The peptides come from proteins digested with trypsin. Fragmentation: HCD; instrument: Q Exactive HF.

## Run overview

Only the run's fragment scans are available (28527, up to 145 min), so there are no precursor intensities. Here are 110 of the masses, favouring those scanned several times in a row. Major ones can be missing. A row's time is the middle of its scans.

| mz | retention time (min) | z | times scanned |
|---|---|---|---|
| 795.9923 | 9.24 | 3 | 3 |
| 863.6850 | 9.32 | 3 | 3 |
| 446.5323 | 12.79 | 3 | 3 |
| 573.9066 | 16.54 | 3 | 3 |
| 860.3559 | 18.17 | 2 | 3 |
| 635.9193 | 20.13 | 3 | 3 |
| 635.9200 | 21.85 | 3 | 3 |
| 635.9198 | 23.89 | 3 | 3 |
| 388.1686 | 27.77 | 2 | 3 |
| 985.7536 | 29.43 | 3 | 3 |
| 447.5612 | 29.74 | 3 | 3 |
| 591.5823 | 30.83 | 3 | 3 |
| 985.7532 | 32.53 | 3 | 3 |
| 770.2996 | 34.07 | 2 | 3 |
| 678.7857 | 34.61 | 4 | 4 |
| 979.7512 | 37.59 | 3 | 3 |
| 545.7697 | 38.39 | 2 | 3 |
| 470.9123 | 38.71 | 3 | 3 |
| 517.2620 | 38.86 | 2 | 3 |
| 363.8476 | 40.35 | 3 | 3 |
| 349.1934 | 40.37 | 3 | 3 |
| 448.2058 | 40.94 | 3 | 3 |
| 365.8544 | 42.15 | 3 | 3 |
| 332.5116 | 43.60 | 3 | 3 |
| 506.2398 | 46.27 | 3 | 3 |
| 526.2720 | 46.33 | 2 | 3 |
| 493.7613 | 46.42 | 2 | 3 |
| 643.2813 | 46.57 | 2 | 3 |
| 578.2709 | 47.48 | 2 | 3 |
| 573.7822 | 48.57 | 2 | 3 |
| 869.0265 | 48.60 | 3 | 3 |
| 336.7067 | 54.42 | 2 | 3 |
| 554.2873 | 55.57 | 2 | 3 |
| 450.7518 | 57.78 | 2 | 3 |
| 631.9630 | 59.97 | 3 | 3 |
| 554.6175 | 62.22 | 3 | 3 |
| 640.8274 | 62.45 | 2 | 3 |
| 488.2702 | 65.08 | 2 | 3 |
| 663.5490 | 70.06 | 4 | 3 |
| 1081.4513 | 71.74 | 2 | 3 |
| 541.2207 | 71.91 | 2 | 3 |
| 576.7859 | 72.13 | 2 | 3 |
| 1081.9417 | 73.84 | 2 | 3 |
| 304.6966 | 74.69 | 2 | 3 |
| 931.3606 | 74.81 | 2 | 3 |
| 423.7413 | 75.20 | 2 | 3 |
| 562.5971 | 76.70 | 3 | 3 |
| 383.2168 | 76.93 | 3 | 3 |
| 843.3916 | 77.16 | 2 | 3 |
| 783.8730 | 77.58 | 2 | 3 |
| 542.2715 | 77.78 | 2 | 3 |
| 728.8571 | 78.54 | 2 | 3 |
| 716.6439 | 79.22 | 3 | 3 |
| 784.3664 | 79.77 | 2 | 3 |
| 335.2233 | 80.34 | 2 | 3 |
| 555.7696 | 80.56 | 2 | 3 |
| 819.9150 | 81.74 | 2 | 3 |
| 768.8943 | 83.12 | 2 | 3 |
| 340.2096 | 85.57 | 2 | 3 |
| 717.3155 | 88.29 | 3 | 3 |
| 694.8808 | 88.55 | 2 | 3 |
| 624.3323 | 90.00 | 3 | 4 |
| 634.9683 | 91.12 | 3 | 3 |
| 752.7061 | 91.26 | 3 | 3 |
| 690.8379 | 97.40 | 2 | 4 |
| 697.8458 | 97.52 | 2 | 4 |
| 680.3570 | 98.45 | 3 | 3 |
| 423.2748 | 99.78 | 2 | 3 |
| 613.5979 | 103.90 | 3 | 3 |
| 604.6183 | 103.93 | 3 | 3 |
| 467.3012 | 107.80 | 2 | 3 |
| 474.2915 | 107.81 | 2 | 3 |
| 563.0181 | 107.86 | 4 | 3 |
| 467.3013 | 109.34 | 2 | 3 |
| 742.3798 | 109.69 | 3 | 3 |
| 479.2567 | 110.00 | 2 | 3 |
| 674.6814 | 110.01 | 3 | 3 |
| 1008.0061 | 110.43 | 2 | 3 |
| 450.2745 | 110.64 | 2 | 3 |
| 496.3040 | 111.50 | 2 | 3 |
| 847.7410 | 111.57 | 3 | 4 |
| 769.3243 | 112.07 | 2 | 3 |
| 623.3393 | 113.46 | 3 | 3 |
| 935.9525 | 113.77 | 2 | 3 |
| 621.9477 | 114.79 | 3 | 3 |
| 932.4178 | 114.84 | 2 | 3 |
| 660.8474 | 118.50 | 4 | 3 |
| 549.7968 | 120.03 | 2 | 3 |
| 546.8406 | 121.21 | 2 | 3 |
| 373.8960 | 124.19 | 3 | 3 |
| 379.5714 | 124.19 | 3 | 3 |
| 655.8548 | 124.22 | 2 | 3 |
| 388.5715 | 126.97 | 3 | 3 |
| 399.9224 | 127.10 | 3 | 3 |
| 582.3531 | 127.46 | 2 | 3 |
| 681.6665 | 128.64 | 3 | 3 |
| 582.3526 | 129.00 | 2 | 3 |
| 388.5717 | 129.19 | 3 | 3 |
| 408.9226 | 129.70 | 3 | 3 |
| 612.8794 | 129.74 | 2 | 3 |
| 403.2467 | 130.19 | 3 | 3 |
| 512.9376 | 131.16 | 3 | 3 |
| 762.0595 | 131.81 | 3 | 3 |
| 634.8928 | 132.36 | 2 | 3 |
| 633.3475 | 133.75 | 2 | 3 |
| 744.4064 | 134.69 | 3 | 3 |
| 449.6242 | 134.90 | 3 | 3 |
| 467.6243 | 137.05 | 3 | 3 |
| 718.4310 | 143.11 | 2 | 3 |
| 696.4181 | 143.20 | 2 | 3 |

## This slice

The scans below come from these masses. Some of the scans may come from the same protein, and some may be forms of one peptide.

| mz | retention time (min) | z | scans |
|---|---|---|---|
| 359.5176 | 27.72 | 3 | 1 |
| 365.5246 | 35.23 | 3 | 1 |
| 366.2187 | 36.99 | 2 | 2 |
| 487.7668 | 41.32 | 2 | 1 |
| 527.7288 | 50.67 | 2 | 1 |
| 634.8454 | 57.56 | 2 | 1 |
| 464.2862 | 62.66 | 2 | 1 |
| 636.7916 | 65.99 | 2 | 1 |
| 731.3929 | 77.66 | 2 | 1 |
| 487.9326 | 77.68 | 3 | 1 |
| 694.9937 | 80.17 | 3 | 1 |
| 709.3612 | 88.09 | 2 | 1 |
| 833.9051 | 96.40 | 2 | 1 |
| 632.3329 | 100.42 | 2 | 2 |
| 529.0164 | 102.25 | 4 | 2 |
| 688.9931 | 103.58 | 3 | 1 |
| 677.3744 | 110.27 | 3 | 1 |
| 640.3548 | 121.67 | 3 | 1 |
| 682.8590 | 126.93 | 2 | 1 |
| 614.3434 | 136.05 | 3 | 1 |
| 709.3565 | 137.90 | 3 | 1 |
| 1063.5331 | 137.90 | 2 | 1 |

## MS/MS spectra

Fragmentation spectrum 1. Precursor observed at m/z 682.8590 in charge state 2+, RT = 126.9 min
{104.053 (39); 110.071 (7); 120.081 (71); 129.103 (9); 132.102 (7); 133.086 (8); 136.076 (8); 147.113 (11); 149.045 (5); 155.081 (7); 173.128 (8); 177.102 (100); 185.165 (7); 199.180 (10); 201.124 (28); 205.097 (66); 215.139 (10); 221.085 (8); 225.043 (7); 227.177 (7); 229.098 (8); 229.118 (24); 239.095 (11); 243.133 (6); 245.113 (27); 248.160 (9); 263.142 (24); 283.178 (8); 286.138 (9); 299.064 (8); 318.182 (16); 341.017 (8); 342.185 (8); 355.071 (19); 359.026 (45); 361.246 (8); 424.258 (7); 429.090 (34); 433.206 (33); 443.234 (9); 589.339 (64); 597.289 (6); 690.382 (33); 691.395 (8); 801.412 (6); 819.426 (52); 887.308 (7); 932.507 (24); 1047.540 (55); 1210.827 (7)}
Matches:
  GFIDIETPMLTK | 0.99
Ions assigned:
y1: 147.113
y2: 248.160
y3: 361.246
y5: 589.339
y6: 690.382
y7: 819.426
y8: 932.507
y9: 1047.540
b2: 205.097
b3: 318.182
b4: 433.206
y1-H2O: 129.103
y7-H2O: 801.412
a2: 177.102
int ID-CO: 201.124
int LT: 215.139
int ID: 229.118
int IE: 243.133
int PML: 342.185
int TPML: 443.234
Imm-M: 104.053
Imm-F: 120.081

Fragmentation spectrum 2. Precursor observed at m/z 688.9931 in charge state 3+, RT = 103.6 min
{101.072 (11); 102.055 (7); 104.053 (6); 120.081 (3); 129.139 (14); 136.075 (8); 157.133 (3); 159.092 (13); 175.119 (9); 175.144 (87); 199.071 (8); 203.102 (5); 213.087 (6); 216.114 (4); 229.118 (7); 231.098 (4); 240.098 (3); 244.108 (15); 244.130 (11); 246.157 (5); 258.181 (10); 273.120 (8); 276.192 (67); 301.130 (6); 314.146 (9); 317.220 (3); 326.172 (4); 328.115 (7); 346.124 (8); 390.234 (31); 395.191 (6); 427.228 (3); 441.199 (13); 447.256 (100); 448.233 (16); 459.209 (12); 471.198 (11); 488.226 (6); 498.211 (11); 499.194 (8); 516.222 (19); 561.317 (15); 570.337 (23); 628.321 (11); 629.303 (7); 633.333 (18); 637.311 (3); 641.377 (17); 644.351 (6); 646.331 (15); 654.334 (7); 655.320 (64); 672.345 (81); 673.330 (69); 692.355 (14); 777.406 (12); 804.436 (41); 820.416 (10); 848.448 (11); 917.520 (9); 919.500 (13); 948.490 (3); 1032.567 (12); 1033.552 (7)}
Matches:
  ANQLAGTMSGGEQQMLAMAR | 0.90
Ions assigned:
y1: 175.119
y2: 246.157
y4: 448.233
y5: 561.317
y6: 692.355
y7: 820.416
b3: 314.146
b4: 427.228
Imm-Q: 101.072
Imm-E: 102.055
Imm-M: 104.053
Probably mixed in: ETLDIYAPLANR (2+), giving b2 231.098, b4 459.209, y5 570.337, y6 641.377, y7 804.436, y8 917.520

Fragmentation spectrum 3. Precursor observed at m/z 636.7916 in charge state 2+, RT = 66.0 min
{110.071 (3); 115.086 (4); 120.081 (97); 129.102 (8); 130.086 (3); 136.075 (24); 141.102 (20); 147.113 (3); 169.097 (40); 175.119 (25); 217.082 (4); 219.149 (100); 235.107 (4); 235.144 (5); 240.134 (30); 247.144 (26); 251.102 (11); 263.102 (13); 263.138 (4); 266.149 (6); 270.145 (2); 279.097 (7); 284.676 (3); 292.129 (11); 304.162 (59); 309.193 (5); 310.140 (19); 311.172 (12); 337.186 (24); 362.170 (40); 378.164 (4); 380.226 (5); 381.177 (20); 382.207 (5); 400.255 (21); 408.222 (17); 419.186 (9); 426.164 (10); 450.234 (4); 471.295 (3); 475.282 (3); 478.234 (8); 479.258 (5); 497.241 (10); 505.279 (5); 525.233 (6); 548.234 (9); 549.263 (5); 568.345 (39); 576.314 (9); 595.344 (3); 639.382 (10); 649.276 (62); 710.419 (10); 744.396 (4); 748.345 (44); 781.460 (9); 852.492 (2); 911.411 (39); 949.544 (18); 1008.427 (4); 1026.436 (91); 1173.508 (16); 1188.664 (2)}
Matches:
  VFDYVSE(+14.02)DER | 0.65
  VFDYVSED(+14.02)ER | 0.05
Ions assigned under the best match:
y1: 175.119
y2: 304.162
y3: 419.186
y5: 649.276
y6: 748.345
y7: 911.411
y8: 1026.436
y9: 1173.508
b2: 247.144
b3: 362.170
b4: 525.233
y8-H2O: 1008.427
a2: 219.149
a4: 497.241
int FD-CO: 235.107
int YV-CO: 235.144
int DY-CO: 251.102
int FD: 263.102
int YV: 263.138
int DY: 279.097
int DYV: 378.164
int FDY: 426.164
Imm-F: 120.081
Imm-Y: 136.075

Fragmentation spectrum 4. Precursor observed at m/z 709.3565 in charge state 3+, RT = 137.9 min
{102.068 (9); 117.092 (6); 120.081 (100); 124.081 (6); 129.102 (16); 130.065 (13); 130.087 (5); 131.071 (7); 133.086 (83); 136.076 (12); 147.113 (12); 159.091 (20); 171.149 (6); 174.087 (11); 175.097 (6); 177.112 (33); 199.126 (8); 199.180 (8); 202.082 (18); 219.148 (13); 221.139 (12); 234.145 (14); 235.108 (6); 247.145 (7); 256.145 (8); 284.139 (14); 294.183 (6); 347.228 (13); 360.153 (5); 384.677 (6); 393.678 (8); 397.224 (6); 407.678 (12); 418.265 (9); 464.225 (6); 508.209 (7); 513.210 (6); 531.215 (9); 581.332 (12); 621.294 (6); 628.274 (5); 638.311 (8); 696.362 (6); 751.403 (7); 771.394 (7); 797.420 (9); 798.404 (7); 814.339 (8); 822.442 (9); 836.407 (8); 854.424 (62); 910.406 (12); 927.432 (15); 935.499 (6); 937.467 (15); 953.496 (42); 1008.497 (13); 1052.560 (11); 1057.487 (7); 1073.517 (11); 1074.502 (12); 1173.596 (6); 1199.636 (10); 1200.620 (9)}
Matches:
  NSGTGNPWLFVVGTDYALSK | 0.99
Ions assigned:
y1: 147.113
y2: 234.145
y3: 347.228
y4: 418.265
y5: 581.332
y6: 696.362
y8: 854.424
y9: 953.496
y10: 1052.560
y11: 1199.636
b2: 202.082
b4: 360.153
b6: 531.215
b7: 628.274
b8: 814.339
b9: 927.432
b10: 1074.502
y1-H2O: 129.102
y1-NH3: 130.087
y8-H2O: 836.407
b6-H2O: 513.210
b9-NH3: 910.406
b10-NH3: 1057.487
a2: 174.087
int FV-CO: 219.148
int YA: 235.108
int FV: 247.145
int PW-CO: 256.145
int PW: 284.139
int PWL: 397.224
Imm-F: 120.081
Imm-Y: 136.076
Imm-W: 159.091

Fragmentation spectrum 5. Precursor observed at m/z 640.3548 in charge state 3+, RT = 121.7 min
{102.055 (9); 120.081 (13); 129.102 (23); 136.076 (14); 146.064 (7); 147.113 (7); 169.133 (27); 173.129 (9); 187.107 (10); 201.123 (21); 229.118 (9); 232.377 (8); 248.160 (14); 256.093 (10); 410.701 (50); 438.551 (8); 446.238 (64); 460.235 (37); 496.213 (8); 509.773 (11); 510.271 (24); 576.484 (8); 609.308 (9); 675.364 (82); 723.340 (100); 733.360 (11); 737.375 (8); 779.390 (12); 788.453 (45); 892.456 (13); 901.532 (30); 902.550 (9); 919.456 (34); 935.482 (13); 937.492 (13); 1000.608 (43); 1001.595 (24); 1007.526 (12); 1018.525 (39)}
Matches:
  SQ(+0.98)AHALNPVVLIGAEGLTK | 0.90
  SQAHALN(+0.98)PVVLIGAEGLTK | 0.05
Ions assigned under the best match:
y1: 147.113
y2: 248.160
y7: 675.364
y8: 788.453
y9: 901.532
y10: 1000.608
b5: 496.213
b6: 609.308
b7: 723.340
b8++: 410.701
b9: 919.456
b9++: 460.235
b10: 1018.525
b10++: 509.773
y1-H2O: 129.102
y4-NH3++: 201.123
Imm-E: 102.055

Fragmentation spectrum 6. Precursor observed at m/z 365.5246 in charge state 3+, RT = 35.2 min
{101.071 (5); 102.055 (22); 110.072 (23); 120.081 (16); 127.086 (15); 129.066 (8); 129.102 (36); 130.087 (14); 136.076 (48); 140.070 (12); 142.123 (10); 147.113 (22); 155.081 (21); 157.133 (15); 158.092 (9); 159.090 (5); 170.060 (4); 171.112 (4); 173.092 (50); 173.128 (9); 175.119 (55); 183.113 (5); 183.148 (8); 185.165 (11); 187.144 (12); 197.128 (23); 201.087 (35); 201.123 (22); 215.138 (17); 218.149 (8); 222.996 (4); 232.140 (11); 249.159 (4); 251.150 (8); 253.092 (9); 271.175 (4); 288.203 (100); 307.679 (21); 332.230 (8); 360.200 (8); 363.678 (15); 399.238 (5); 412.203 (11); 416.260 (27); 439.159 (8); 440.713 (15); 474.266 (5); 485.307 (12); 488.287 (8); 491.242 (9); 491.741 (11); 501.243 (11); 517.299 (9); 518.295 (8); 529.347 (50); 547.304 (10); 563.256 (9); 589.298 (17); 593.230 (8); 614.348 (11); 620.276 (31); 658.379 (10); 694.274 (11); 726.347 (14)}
Matches:
  LTGPHDADLR | 0.99
Ions assigned:
y1: 175.119
y2: 288.203
y4: 474.266
y5: 589.298
y6: 726.347
y6++: 363.678
y7++: 412.203
y8++: 440.713
y9++: 491.242
b2: 215.138
y1-NH3: 158.092
y2-NH3: 271.175
b2-H2O: 197.128
a2: 187.144
int HDAD: 439.159
Imm-H: 110.072
y9++ M+1: 491.741

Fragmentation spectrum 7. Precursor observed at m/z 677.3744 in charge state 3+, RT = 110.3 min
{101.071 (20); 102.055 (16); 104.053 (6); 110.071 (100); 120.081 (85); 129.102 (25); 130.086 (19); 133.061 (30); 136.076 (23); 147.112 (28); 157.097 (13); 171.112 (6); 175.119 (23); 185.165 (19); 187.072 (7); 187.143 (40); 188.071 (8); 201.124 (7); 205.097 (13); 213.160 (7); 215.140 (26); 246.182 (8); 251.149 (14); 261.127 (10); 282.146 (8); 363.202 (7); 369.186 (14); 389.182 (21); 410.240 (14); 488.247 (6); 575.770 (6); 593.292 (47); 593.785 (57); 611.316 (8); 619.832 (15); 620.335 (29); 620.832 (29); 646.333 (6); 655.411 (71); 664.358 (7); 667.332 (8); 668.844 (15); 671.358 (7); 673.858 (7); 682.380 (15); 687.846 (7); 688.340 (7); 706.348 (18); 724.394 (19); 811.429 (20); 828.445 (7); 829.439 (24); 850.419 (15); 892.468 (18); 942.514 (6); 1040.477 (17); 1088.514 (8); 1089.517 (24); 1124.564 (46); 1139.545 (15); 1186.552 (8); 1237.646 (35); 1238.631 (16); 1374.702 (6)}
Matches:
  RPDIEIVGEDLHPLAQVK selected as M+1 | 0.99
Ions assigned:
y1: 147.112
y2: 246.182
y6: 655.411
b3: 369.186
b5: 611.316
b6: 724.394
b10: 1124.564
b11: 1237.646
b12: 1374.702
b12++: 687.846
b15++: 828.445
b16++: 892.468
y1-H2O: 129.102
y1-NH3: 130.086
p-NH3+++: 671.358
int PLAQ: 410.240
Imm-Q: 101.071
Imm-E: 102.055
Imm-H: 110.071

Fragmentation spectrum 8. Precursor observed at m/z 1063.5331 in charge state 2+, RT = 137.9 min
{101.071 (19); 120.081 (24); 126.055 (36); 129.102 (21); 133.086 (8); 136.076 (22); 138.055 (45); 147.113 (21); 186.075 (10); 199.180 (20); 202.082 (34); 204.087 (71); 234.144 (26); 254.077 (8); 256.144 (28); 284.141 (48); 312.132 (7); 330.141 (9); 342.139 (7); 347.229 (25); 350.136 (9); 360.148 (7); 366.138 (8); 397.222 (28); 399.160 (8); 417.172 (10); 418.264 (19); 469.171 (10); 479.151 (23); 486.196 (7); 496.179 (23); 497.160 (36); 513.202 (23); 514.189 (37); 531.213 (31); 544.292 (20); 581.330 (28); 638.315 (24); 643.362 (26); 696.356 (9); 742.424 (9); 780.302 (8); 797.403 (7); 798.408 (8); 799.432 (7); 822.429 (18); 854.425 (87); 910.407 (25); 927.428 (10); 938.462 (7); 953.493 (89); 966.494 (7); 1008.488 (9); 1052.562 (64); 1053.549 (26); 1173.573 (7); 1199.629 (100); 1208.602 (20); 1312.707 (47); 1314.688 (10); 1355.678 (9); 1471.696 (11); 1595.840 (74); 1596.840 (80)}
The same neutral mass as scan 4, at another charge and at about the same time. The peaks in common include that scan's y3, y4, y5, y6, y8, y9, y10 and y11.
Matches:
  NSGTGNPWLFVVGTDYALSK | 0.99
Ions assigned:
y1: 147.113
y2: 234.144
y3: 347.229
y4: 418.264
y5: 581.330
y6: 696.356
y7: 797.403
y8: 854.425
y9: 953.493
y10: 1052.562
y11: 1199.629
y12: 1312.707
y14: 1595.840
b2: 202.082
b4: 360.148
b5: 417.172
b6: 531.213
b9: 927.428
b11: 1173.573
y1-H2O: 129.102
b4-H2O: 342.139
b5-H2O: 399.160
b6-H2O: 513.202
b6-NH3: 514.189
b9-NH3: 910.407
int PW-CO: 256.144
int PW: 284.141
int GTGN: 330.141
int DYA: 350.136
int PWL: 397.222
int PWLF: 544.292
int PWLFV: 643.362
int PWLFVV: 742.424
Imm-F: 120.081
Imm-Y: 136.076
y14 M+1: 1596.840

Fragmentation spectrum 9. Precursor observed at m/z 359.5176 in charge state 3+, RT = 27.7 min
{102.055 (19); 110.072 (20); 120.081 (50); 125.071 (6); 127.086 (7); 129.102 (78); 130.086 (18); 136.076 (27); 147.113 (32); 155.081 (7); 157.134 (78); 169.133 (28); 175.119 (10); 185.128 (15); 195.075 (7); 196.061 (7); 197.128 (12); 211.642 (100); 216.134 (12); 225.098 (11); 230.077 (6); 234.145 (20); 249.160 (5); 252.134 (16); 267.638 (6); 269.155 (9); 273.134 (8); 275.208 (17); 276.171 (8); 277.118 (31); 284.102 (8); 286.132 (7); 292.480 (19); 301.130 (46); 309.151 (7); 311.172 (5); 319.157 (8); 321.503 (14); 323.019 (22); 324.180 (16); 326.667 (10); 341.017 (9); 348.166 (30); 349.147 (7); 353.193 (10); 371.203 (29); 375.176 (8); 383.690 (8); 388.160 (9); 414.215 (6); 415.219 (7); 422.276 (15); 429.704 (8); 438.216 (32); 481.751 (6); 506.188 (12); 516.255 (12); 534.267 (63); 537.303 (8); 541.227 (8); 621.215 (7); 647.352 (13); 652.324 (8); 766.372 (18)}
Matches:
  NPVNDDFKK | 0.99
Ions assigned:
y1: 147.113
y2: 275.208
y3: 422.276
y3++: 211.642
y4: 537.303
y4++: 269.155
y5: 652.324
y5++: 326.667
y6: 766.372
y6++: 383.690
y8++: 481.751
y8+++: 321.503
b3: 311.172
y1-H2O: 129.102
y1-NH3: 130.086
y6-NH3++: 375.176
b2-NH3: 195.075
int PVNDD: 541.227
Imm-F: 120.081

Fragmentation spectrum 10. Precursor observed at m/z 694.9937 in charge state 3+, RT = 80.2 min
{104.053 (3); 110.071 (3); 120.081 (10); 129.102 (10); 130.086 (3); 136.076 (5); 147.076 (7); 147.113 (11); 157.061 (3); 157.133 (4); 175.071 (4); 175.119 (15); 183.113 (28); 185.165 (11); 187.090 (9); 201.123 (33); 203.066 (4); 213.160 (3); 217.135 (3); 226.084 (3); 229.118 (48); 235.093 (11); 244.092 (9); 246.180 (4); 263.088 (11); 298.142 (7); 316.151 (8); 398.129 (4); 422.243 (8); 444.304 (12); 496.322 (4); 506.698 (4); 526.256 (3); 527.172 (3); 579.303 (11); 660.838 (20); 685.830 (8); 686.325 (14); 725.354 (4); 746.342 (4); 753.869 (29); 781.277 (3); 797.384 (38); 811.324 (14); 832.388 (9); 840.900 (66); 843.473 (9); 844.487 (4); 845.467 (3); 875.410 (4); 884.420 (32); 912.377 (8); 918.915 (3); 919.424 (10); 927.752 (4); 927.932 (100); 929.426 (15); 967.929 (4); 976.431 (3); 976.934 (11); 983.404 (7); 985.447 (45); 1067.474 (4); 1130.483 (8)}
Matches:
  LDSSSSGEYAQDVANDIRR | 0.99
Ions assigned:
y1: 175.119
y3: 444.304
y7: 843.473
y7++: 422.243
y10++: 579.303
y11++: 660.838
y12++: 725.354
y13++: 753.869
y14++: 797.384
y15++: 840.900
y16++: 884.420
y17++: 927.932
y18++: 985.447
b2: 229.118
b3: 316.151
y15-NH3++: 832.388
y16-H2O++: 875.410
y17-NH3++: 919.424
y18-H2O++: 976.431
y18-NH3++: 976.934
b3-H2O: 298.142
a2: 201.123
int SS-CO: 147.076
int SS-H2O: 157.061
int SS: 175.071
int DS: 203.066
int QD: 244.092
Imm-Y: 136.076

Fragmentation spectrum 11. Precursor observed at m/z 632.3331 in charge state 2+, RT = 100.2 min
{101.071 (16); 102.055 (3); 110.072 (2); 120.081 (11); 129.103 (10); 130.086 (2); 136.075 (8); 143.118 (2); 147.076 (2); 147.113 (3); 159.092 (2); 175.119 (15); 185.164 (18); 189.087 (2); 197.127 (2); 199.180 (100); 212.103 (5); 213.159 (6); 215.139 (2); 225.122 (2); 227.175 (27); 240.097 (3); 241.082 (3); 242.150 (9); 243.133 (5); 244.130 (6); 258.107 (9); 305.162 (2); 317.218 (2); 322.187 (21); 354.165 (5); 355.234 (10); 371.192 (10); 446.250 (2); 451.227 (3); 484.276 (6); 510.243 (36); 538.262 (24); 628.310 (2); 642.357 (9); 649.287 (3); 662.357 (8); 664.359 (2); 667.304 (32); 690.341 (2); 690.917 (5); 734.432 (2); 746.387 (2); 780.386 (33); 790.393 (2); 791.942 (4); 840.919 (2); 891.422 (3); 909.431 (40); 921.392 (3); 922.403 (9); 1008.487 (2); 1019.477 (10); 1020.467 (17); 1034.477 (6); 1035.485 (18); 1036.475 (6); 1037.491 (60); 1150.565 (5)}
Matches:
  IIQELESEFR | 0.99
Ions assigned:
y1: 175.119
y2: 322.187
y3: 451.227
y4: 538.262
y5: 667.304
y6: 780.386
y7: 909.431
y8: 1037.491
y9: 1150.565
b2: 227.175
b3: 355.234
b4: 484.276
y2-NH3: 305.162
y5-H2O: 649.287
y7-H2O: 891.422
y8-H2O: 1019.477
y8-NH3: 1020.467
y8-H2O++: 510.243
a2: 199.180
int EL-CO: 215.139
int EL-H2O: 225.122
int QE-H2O: 240.097
int IQ: 242.150
int EL: 243.133
int QE: 258.107
int IQE: 371.192
Imm-Q: 101.071
Imm-E: 102.055
Imm-F: 120.081

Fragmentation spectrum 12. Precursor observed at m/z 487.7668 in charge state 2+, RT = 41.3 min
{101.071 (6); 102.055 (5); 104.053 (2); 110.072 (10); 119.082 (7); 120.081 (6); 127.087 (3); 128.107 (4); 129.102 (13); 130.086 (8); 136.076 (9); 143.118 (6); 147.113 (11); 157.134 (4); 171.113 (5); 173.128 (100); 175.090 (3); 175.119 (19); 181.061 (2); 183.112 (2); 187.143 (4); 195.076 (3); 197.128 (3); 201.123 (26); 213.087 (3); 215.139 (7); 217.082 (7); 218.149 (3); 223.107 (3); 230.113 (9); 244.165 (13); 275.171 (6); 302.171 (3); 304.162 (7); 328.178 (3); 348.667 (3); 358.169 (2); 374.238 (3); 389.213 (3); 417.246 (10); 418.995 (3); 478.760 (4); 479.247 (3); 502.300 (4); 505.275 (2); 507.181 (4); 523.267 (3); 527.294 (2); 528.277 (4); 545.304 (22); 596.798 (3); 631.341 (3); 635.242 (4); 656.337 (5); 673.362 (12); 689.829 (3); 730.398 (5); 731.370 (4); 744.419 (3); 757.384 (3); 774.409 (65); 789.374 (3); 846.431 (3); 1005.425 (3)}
Matches:
  SITQQLER | 0.99
Ions assigned:
y1: 175.119
y2: 304.162
y3: 417.246
y4: 545.304
y5: 673.362
y6: 774.409
b2: 201.123
b3: 302.171
y4-H2O: 527.294
y4-NH3: 528.277
y5-NH3: 656.337
y5-H2O++: 328.178
y6-NH3: 757.384
b2-H2O: 183.112
a2: 173.128
p-H2O++: 478.760
int IT-CO: 187.143
int IT-H2O: 197.128
int IT: 215.139
int TQ: 230.113
int TQQ: 358.169
Imm-Q: 101.071
Imm-E: 102.055

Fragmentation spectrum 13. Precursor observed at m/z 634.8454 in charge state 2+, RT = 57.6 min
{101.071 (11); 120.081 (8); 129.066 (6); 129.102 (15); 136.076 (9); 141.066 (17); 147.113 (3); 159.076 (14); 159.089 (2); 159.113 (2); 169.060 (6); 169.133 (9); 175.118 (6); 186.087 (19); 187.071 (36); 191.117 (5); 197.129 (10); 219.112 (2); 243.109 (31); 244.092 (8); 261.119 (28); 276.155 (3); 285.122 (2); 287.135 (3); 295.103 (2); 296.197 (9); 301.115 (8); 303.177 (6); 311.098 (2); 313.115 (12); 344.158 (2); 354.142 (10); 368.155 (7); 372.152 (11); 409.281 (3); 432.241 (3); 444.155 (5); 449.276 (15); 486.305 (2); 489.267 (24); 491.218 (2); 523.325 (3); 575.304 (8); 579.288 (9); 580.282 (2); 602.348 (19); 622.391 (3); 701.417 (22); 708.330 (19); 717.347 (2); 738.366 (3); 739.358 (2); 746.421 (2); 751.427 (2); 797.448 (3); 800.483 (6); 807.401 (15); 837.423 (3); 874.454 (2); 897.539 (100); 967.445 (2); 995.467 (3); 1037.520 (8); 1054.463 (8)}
Matches:
  ADGQPVVIGGVEK | 0.99
Ions assigned:
y1: 147.113
y2: 276.155
y4: 432.241
y5: 489.267
y6: 602.348
y7: 701.417
y8: 800.483
y9: 897.539
y9++: 449.276
b2: 187.071
b3: 244.092
b4: 372.152
y1-H2O: 129.102
b2-H2O: 169.060
b4-H2O: 354.142
a2: 159.076
a4: 344.158
int PV-CO: 169.133
int GQ: 186.087
int PV: 197.129
int PVV: 296.197
int DGQ: 301.115
int PVVI: 409.281
int PVVIGG: 523.325
Imm-Q: 101.071

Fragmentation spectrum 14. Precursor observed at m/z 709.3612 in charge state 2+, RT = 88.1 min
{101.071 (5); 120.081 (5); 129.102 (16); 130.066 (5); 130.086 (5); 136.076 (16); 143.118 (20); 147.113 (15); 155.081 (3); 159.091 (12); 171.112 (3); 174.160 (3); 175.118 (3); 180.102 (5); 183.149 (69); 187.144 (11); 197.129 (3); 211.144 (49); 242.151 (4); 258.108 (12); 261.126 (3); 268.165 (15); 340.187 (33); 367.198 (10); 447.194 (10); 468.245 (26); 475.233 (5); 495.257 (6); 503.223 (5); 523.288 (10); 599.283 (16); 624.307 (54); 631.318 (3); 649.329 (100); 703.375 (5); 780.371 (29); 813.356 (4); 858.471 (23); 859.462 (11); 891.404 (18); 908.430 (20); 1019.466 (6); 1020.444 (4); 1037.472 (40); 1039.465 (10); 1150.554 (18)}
Matches:
  GLPLEQMPGGAGYK | 0.99
Ions assigned:
y1: 147.113
y3: 367.198
y5: 495.257
y7: 649.329
y8: 780.371
y9: 908.430
y10: 1037.472
y11: 1150.554
y12++: 624.307
b2: 171.112
b3: 268.165
y1-H2O: 129.102
y1-NH3: 130.086
y9-NH3: 891.404
y10-H2O: 1019.466
y10-NH3: 1020.444
a2: 143.118
int PG: 155.081
int LP-CO: 183.149
int LP: 211.144
int EQ: 258.108
int PLE: 340.187
int PLEQ: 468.245
int PGGAGY: 503.223
int PLEQM: 599.283
Imm-Q: 101.071
Imm-Y: 136.076

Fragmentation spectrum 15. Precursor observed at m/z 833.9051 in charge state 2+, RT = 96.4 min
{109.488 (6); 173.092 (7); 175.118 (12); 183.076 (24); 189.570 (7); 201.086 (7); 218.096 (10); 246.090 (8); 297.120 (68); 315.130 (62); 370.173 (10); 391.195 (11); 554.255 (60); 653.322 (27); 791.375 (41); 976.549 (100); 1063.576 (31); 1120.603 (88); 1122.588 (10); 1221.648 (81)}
Matches:
  EANMTGSPLLVYSER | 0.99
Ions assigned:
y1: 175.118
y3: 391.195
y4: 554.255
y5: 653.322
y8: 976.549
y9: 1063.576
y10: 1120.603
y11: 1221.648
b2: 201.086
b3: 315.130
b2-H2O: 183.076
b3-H2O: 297.120
a2: 173.092
int NM-CO: 218.096
int NM: 246.090

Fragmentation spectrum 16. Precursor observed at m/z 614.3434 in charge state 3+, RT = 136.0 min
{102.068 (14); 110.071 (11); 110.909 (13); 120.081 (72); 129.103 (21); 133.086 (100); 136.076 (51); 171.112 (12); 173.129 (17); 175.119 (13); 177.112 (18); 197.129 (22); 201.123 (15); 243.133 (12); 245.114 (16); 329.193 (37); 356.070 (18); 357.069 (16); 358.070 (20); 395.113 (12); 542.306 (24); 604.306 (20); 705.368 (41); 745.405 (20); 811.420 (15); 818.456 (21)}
Matches:
  VAESVDLPVILYNVPGR | 0.90
Ions assigned:
y1: 175.119
y3: 329.193
y5: 542.306
y6: 705.368
y7: 818.456
b2: 171.112
b8: 811.420
Imm-Y: 136.076

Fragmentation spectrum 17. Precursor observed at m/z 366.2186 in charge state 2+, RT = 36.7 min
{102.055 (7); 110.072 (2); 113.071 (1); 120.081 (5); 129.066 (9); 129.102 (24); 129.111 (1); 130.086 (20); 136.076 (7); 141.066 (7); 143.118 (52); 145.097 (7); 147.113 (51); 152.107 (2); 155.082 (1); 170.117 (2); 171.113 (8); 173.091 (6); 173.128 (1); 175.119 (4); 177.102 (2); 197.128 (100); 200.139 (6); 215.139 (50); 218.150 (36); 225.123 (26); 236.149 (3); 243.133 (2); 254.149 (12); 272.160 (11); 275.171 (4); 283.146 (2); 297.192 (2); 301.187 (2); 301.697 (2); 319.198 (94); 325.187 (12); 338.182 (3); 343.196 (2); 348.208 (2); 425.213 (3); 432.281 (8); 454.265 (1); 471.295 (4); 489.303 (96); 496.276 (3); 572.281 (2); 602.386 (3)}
Matches:
  ELGITAK | 0.60
  ELGLTAK | 0.35
Ions assigned under the best match:
y1: 147.113
y2: 218.150
y3: 319.198
y4: 432.281
y5: 489.303
y6: 602.386
y6++: 301.697
b2: 243.133
y1-H2O: 129.102
y1-NH3: 130.086
y2-H2O: 200.139
y3-H2O: 301.187
y5-H2O: 471.295
y5-H2O++: 236.149
b2-H2O: 225.123
b5-H2O: 496.276
a1: 102.055
a2: 215.139
a3: 272.160
int LG-CO: 143.118
int TA-CO: 145.097
int TA-H2O: 155.082
int LG: 171.113
int TA: 173.091
int GITA: 343.196

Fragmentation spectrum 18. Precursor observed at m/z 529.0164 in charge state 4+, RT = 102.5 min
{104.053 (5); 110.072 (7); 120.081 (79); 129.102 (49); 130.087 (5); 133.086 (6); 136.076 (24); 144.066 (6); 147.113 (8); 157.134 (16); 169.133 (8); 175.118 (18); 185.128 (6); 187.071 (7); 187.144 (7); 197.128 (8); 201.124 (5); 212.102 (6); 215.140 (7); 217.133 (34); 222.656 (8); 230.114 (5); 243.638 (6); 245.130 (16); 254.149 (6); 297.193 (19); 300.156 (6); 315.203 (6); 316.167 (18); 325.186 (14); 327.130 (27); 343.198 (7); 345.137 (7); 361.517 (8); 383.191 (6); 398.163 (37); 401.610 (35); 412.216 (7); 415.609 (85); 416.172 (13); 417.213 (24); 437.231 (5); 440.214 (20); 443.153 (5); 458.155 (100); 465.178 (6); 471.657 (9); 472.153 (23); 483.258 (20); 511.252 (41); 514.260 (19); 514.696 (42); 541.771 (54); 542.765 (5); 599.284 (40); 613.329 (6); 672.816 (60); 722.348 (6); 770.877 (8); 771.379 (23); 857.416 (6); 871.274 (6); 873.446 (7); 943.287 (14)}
Matches:
  GVPFATPVFDGAHEDEIRR | 0.90
Ions assigned:
y1: 175.118
y3++: 222.656
y9++: 541.771
y9+++: 361.517
y10++: 599.284
y11++: 672.816
y12++: 722.348
y13++: 770.877
y13+++: 514.260
b3: 254.149
a2: 129.102
int PFA: 316.167
int PFAT: 417.213
int PFATPV: 613.329
Imm-H: 110.072
Imm-F: 120.081

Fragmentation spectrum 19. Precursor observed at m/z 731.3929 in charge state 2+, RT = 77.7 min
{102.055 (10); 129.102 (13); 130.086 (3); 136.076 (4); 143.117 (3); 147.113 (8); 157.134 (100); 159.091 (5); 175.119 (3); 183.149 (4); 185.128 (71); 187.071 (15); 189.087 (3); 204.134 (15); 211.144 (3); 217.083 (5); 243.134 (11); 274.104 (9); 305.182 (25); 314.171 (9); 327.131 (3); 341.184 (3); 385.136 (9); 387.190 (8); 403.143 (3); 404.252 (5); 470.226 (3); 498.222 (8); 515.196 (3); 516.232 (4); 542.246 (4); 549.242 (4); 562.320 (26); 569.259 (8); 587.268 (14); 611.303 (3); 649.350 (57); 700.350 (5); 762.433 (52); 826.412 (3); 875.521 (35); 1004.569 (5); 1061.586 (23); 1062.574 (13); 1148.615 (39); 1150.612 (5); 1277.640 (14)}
Matches:
  ALESGEIISGTVTGK | 0.99
Ions assigned:
y1: 147.113
y2: 204.134
y3: 305.182
y4: 404.252
y6: 562.320
y7: 649.350
y8: 762.433
y9: 875.521
y10: 1004.569
y11: 1061.586
y12: 1148.615
b2: 185.128
b3: 314.171
b6: 587.268
b7: 700.350
y1-H2O: 129.102
y1-NH3: 130.086
b6-H2O: 569.259
a2: 157.134
int GE: 187.071
int ES-CO: 189.087
int ES: 217.083
int LE: 243.134
int ESG: 274.104
int LESG: 387.190
int ESGE: 403.143
Imm-E: 102.055

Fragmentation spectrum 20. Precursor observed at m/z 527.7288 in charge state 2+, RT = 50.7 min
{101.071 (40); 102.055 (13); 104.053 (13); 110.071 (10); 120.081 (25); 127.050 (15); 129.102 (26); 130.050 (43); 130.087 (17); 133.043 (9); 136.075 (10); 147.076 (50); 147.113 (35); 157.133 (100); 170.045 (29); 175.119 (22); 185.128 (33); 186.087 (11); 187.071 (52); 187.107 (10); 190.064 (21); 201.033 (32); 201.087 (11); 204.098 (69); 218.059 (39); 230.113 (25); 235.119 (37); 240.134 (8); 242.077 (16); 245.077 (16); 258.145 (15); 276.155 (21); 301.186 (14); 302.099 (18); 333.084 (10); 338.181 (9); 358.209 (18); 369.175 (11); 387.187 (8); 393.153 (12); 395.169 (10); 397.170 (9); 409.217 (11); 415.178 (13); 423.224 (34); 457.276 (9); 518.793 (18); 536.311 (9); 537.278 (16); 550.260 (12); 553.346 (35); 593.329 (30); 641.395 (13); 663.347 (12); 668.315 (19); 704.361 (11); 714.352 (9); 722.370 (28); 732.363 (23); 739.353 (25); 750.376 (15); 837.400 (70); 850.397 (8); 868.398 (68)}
Matches:
  GC(+57.02)DEGLFEK | 0.99
Ions assigned:
y1: 147.113
y2: 276.155
y3: 423.224
y4: 536.311
y5: 593.329
y6: 722.370
y7: 837.400
b2: 218.059
b3: 333.084
y1-H2O: 129.102
y1-NH3: 130.087
y2-H2O: 258.145
y6-H2O: 704.361
a2: 190.064
int DEG: 302.099
Imm-E: 102.055
Imm-F: 120.081
Imm-C(cam): 133.043

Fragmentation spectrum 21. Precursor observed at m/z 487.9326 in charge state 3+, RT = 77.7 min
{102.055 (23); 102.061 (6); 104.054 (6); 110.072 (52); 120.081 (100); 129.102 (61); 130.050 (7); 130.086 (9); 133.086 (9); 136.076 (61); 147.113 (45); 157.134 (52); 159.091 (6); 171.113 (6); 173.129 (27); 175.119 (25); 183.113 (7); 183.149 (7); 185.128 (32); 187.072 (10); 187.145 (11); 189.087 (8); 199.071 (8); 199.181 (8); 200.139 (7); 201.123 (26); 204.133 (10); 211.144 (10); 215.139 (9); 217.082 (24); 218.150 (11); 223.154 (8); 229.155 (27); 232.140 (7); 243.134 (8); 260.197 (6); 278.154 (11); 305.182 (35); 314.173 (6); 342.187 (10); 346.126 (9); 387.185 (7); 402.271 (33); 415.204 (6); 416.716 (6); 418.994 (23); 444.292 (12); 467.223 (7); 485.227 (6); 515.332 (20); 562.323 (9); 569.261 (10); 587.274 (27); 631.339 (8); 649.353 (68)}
Same neutral mass as scan 19, in a different charge state and at about the same time. Shared peaks include that scan's b2, b3, b6, y1, y2, y3, y6 and y7.
Matches:
  ALESGEIISGTVTGK | 0.99
Ions assigned:
y1: 147.113
y2: 204.133
y3: 305.182
y6: 562.323
y7: 649.353
b2: 185.128
b3: 314.173
b6: 587.274
y1-H2O: 129.102
y1-NH3: 130.086
y7-H2O: 631.339
b6-H2O: 569.261
a2: 157.134
int LESG: 387.185
Imm-E: 102.055

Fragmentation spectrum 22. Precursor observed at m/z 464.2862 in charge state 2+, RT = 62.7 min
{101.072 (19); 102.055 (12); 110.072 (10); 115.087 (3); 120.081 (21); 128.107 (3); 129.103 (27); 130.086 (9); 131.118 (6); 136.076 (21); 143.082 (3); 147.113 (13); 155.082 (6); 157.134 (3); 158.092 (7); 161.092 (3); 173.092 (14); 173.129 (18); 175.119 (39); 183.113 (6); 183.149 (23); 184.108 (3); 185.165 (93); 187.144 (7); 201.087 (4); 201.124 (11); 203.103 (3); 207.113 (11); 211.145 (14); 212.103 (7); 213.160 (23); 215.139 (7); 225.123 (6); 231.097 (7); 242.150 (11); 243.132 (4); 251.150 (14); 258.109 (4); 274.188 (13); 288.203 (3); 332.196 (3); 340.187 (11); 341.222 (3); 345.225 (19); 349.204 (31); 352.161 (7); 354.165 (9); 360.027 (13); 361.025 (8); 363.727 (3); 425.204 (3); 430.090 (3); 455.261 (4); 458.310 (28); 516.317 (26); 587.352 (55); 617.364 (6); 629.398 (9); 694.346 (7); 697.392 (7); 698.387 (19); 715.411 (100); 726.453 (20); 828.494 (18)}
Matches:
  VLQELAVR | 0.99
Ions assigned:
y1: 175.119
y2: 274.188
y3: 345.225
y4: 458.310
y5: 587.352
y6: 715.411
y7: 828.494
b2: 213.160
b3: 341.222
y1-NH3: 158.092
y6-NH3: 698.387
y6-H2O++: 349.204
a2: 185.165
int EL-CO: 215.139
int EL-H2O: 225.123
int LQ: 242.150
int EL: 243.132
int QE: 258.109
Imm-Q: 101.072
Imm-E: 102.055

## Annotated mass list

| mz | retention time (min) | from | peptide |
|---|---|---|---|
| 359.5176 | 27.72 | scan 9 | NPVNDDFKK |
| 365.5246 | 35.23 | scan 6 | LTGPHDADLR |
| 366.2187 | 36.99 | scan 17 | ELGITAK (I or L uncertain) |
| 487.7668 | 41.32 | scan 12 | SITQQLER |
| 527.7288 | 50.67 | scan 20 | GC(+57.02)DEGLFEK |
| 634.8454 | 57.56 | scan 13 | ADGQPVVIGGVEK |
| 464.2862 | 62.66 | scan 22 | VLQELAVR |
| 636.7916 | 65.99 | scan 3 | VFDYVSE(+14.02)DER (uncertain) |
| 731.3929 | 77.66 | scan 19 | ALESGEIISGTVTGK |
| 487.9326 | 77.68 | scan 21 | ALESGEIISGTVTGK |
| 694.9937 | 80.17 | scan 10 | LDSSSSGEYAQDVANDIRR |
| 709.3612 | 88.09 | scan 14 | GLPLEQMPGGAGYK |
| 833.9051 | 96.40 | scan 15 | EANMTGSPLLVYSER |
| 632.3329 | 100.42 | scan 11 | IIQELESEFR |
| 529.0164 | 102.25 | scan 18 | GVPFATPVFDGAHEDEIRR |
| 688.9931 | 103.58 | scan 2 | ANQLAGTMSGGEQQMLAMAR |
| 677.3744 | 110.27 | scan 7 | RPDIEIVGEDLHPLAQVK selected as M+1 |
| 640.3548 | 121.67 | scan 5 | SQ(+0.98)AHALNPVVLIGAEGLTK (site uncertain) |
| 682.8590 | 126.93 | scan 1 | GFIDIETPMLTK |
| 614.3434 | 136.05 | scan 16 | VAESVDLPVILYNVPGR |
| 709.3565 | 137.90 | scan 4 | NSGTGNPWLFVVGTDYALSK |
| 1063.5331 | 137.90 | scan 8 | NSGTGNPWLFVVGTDYALSK |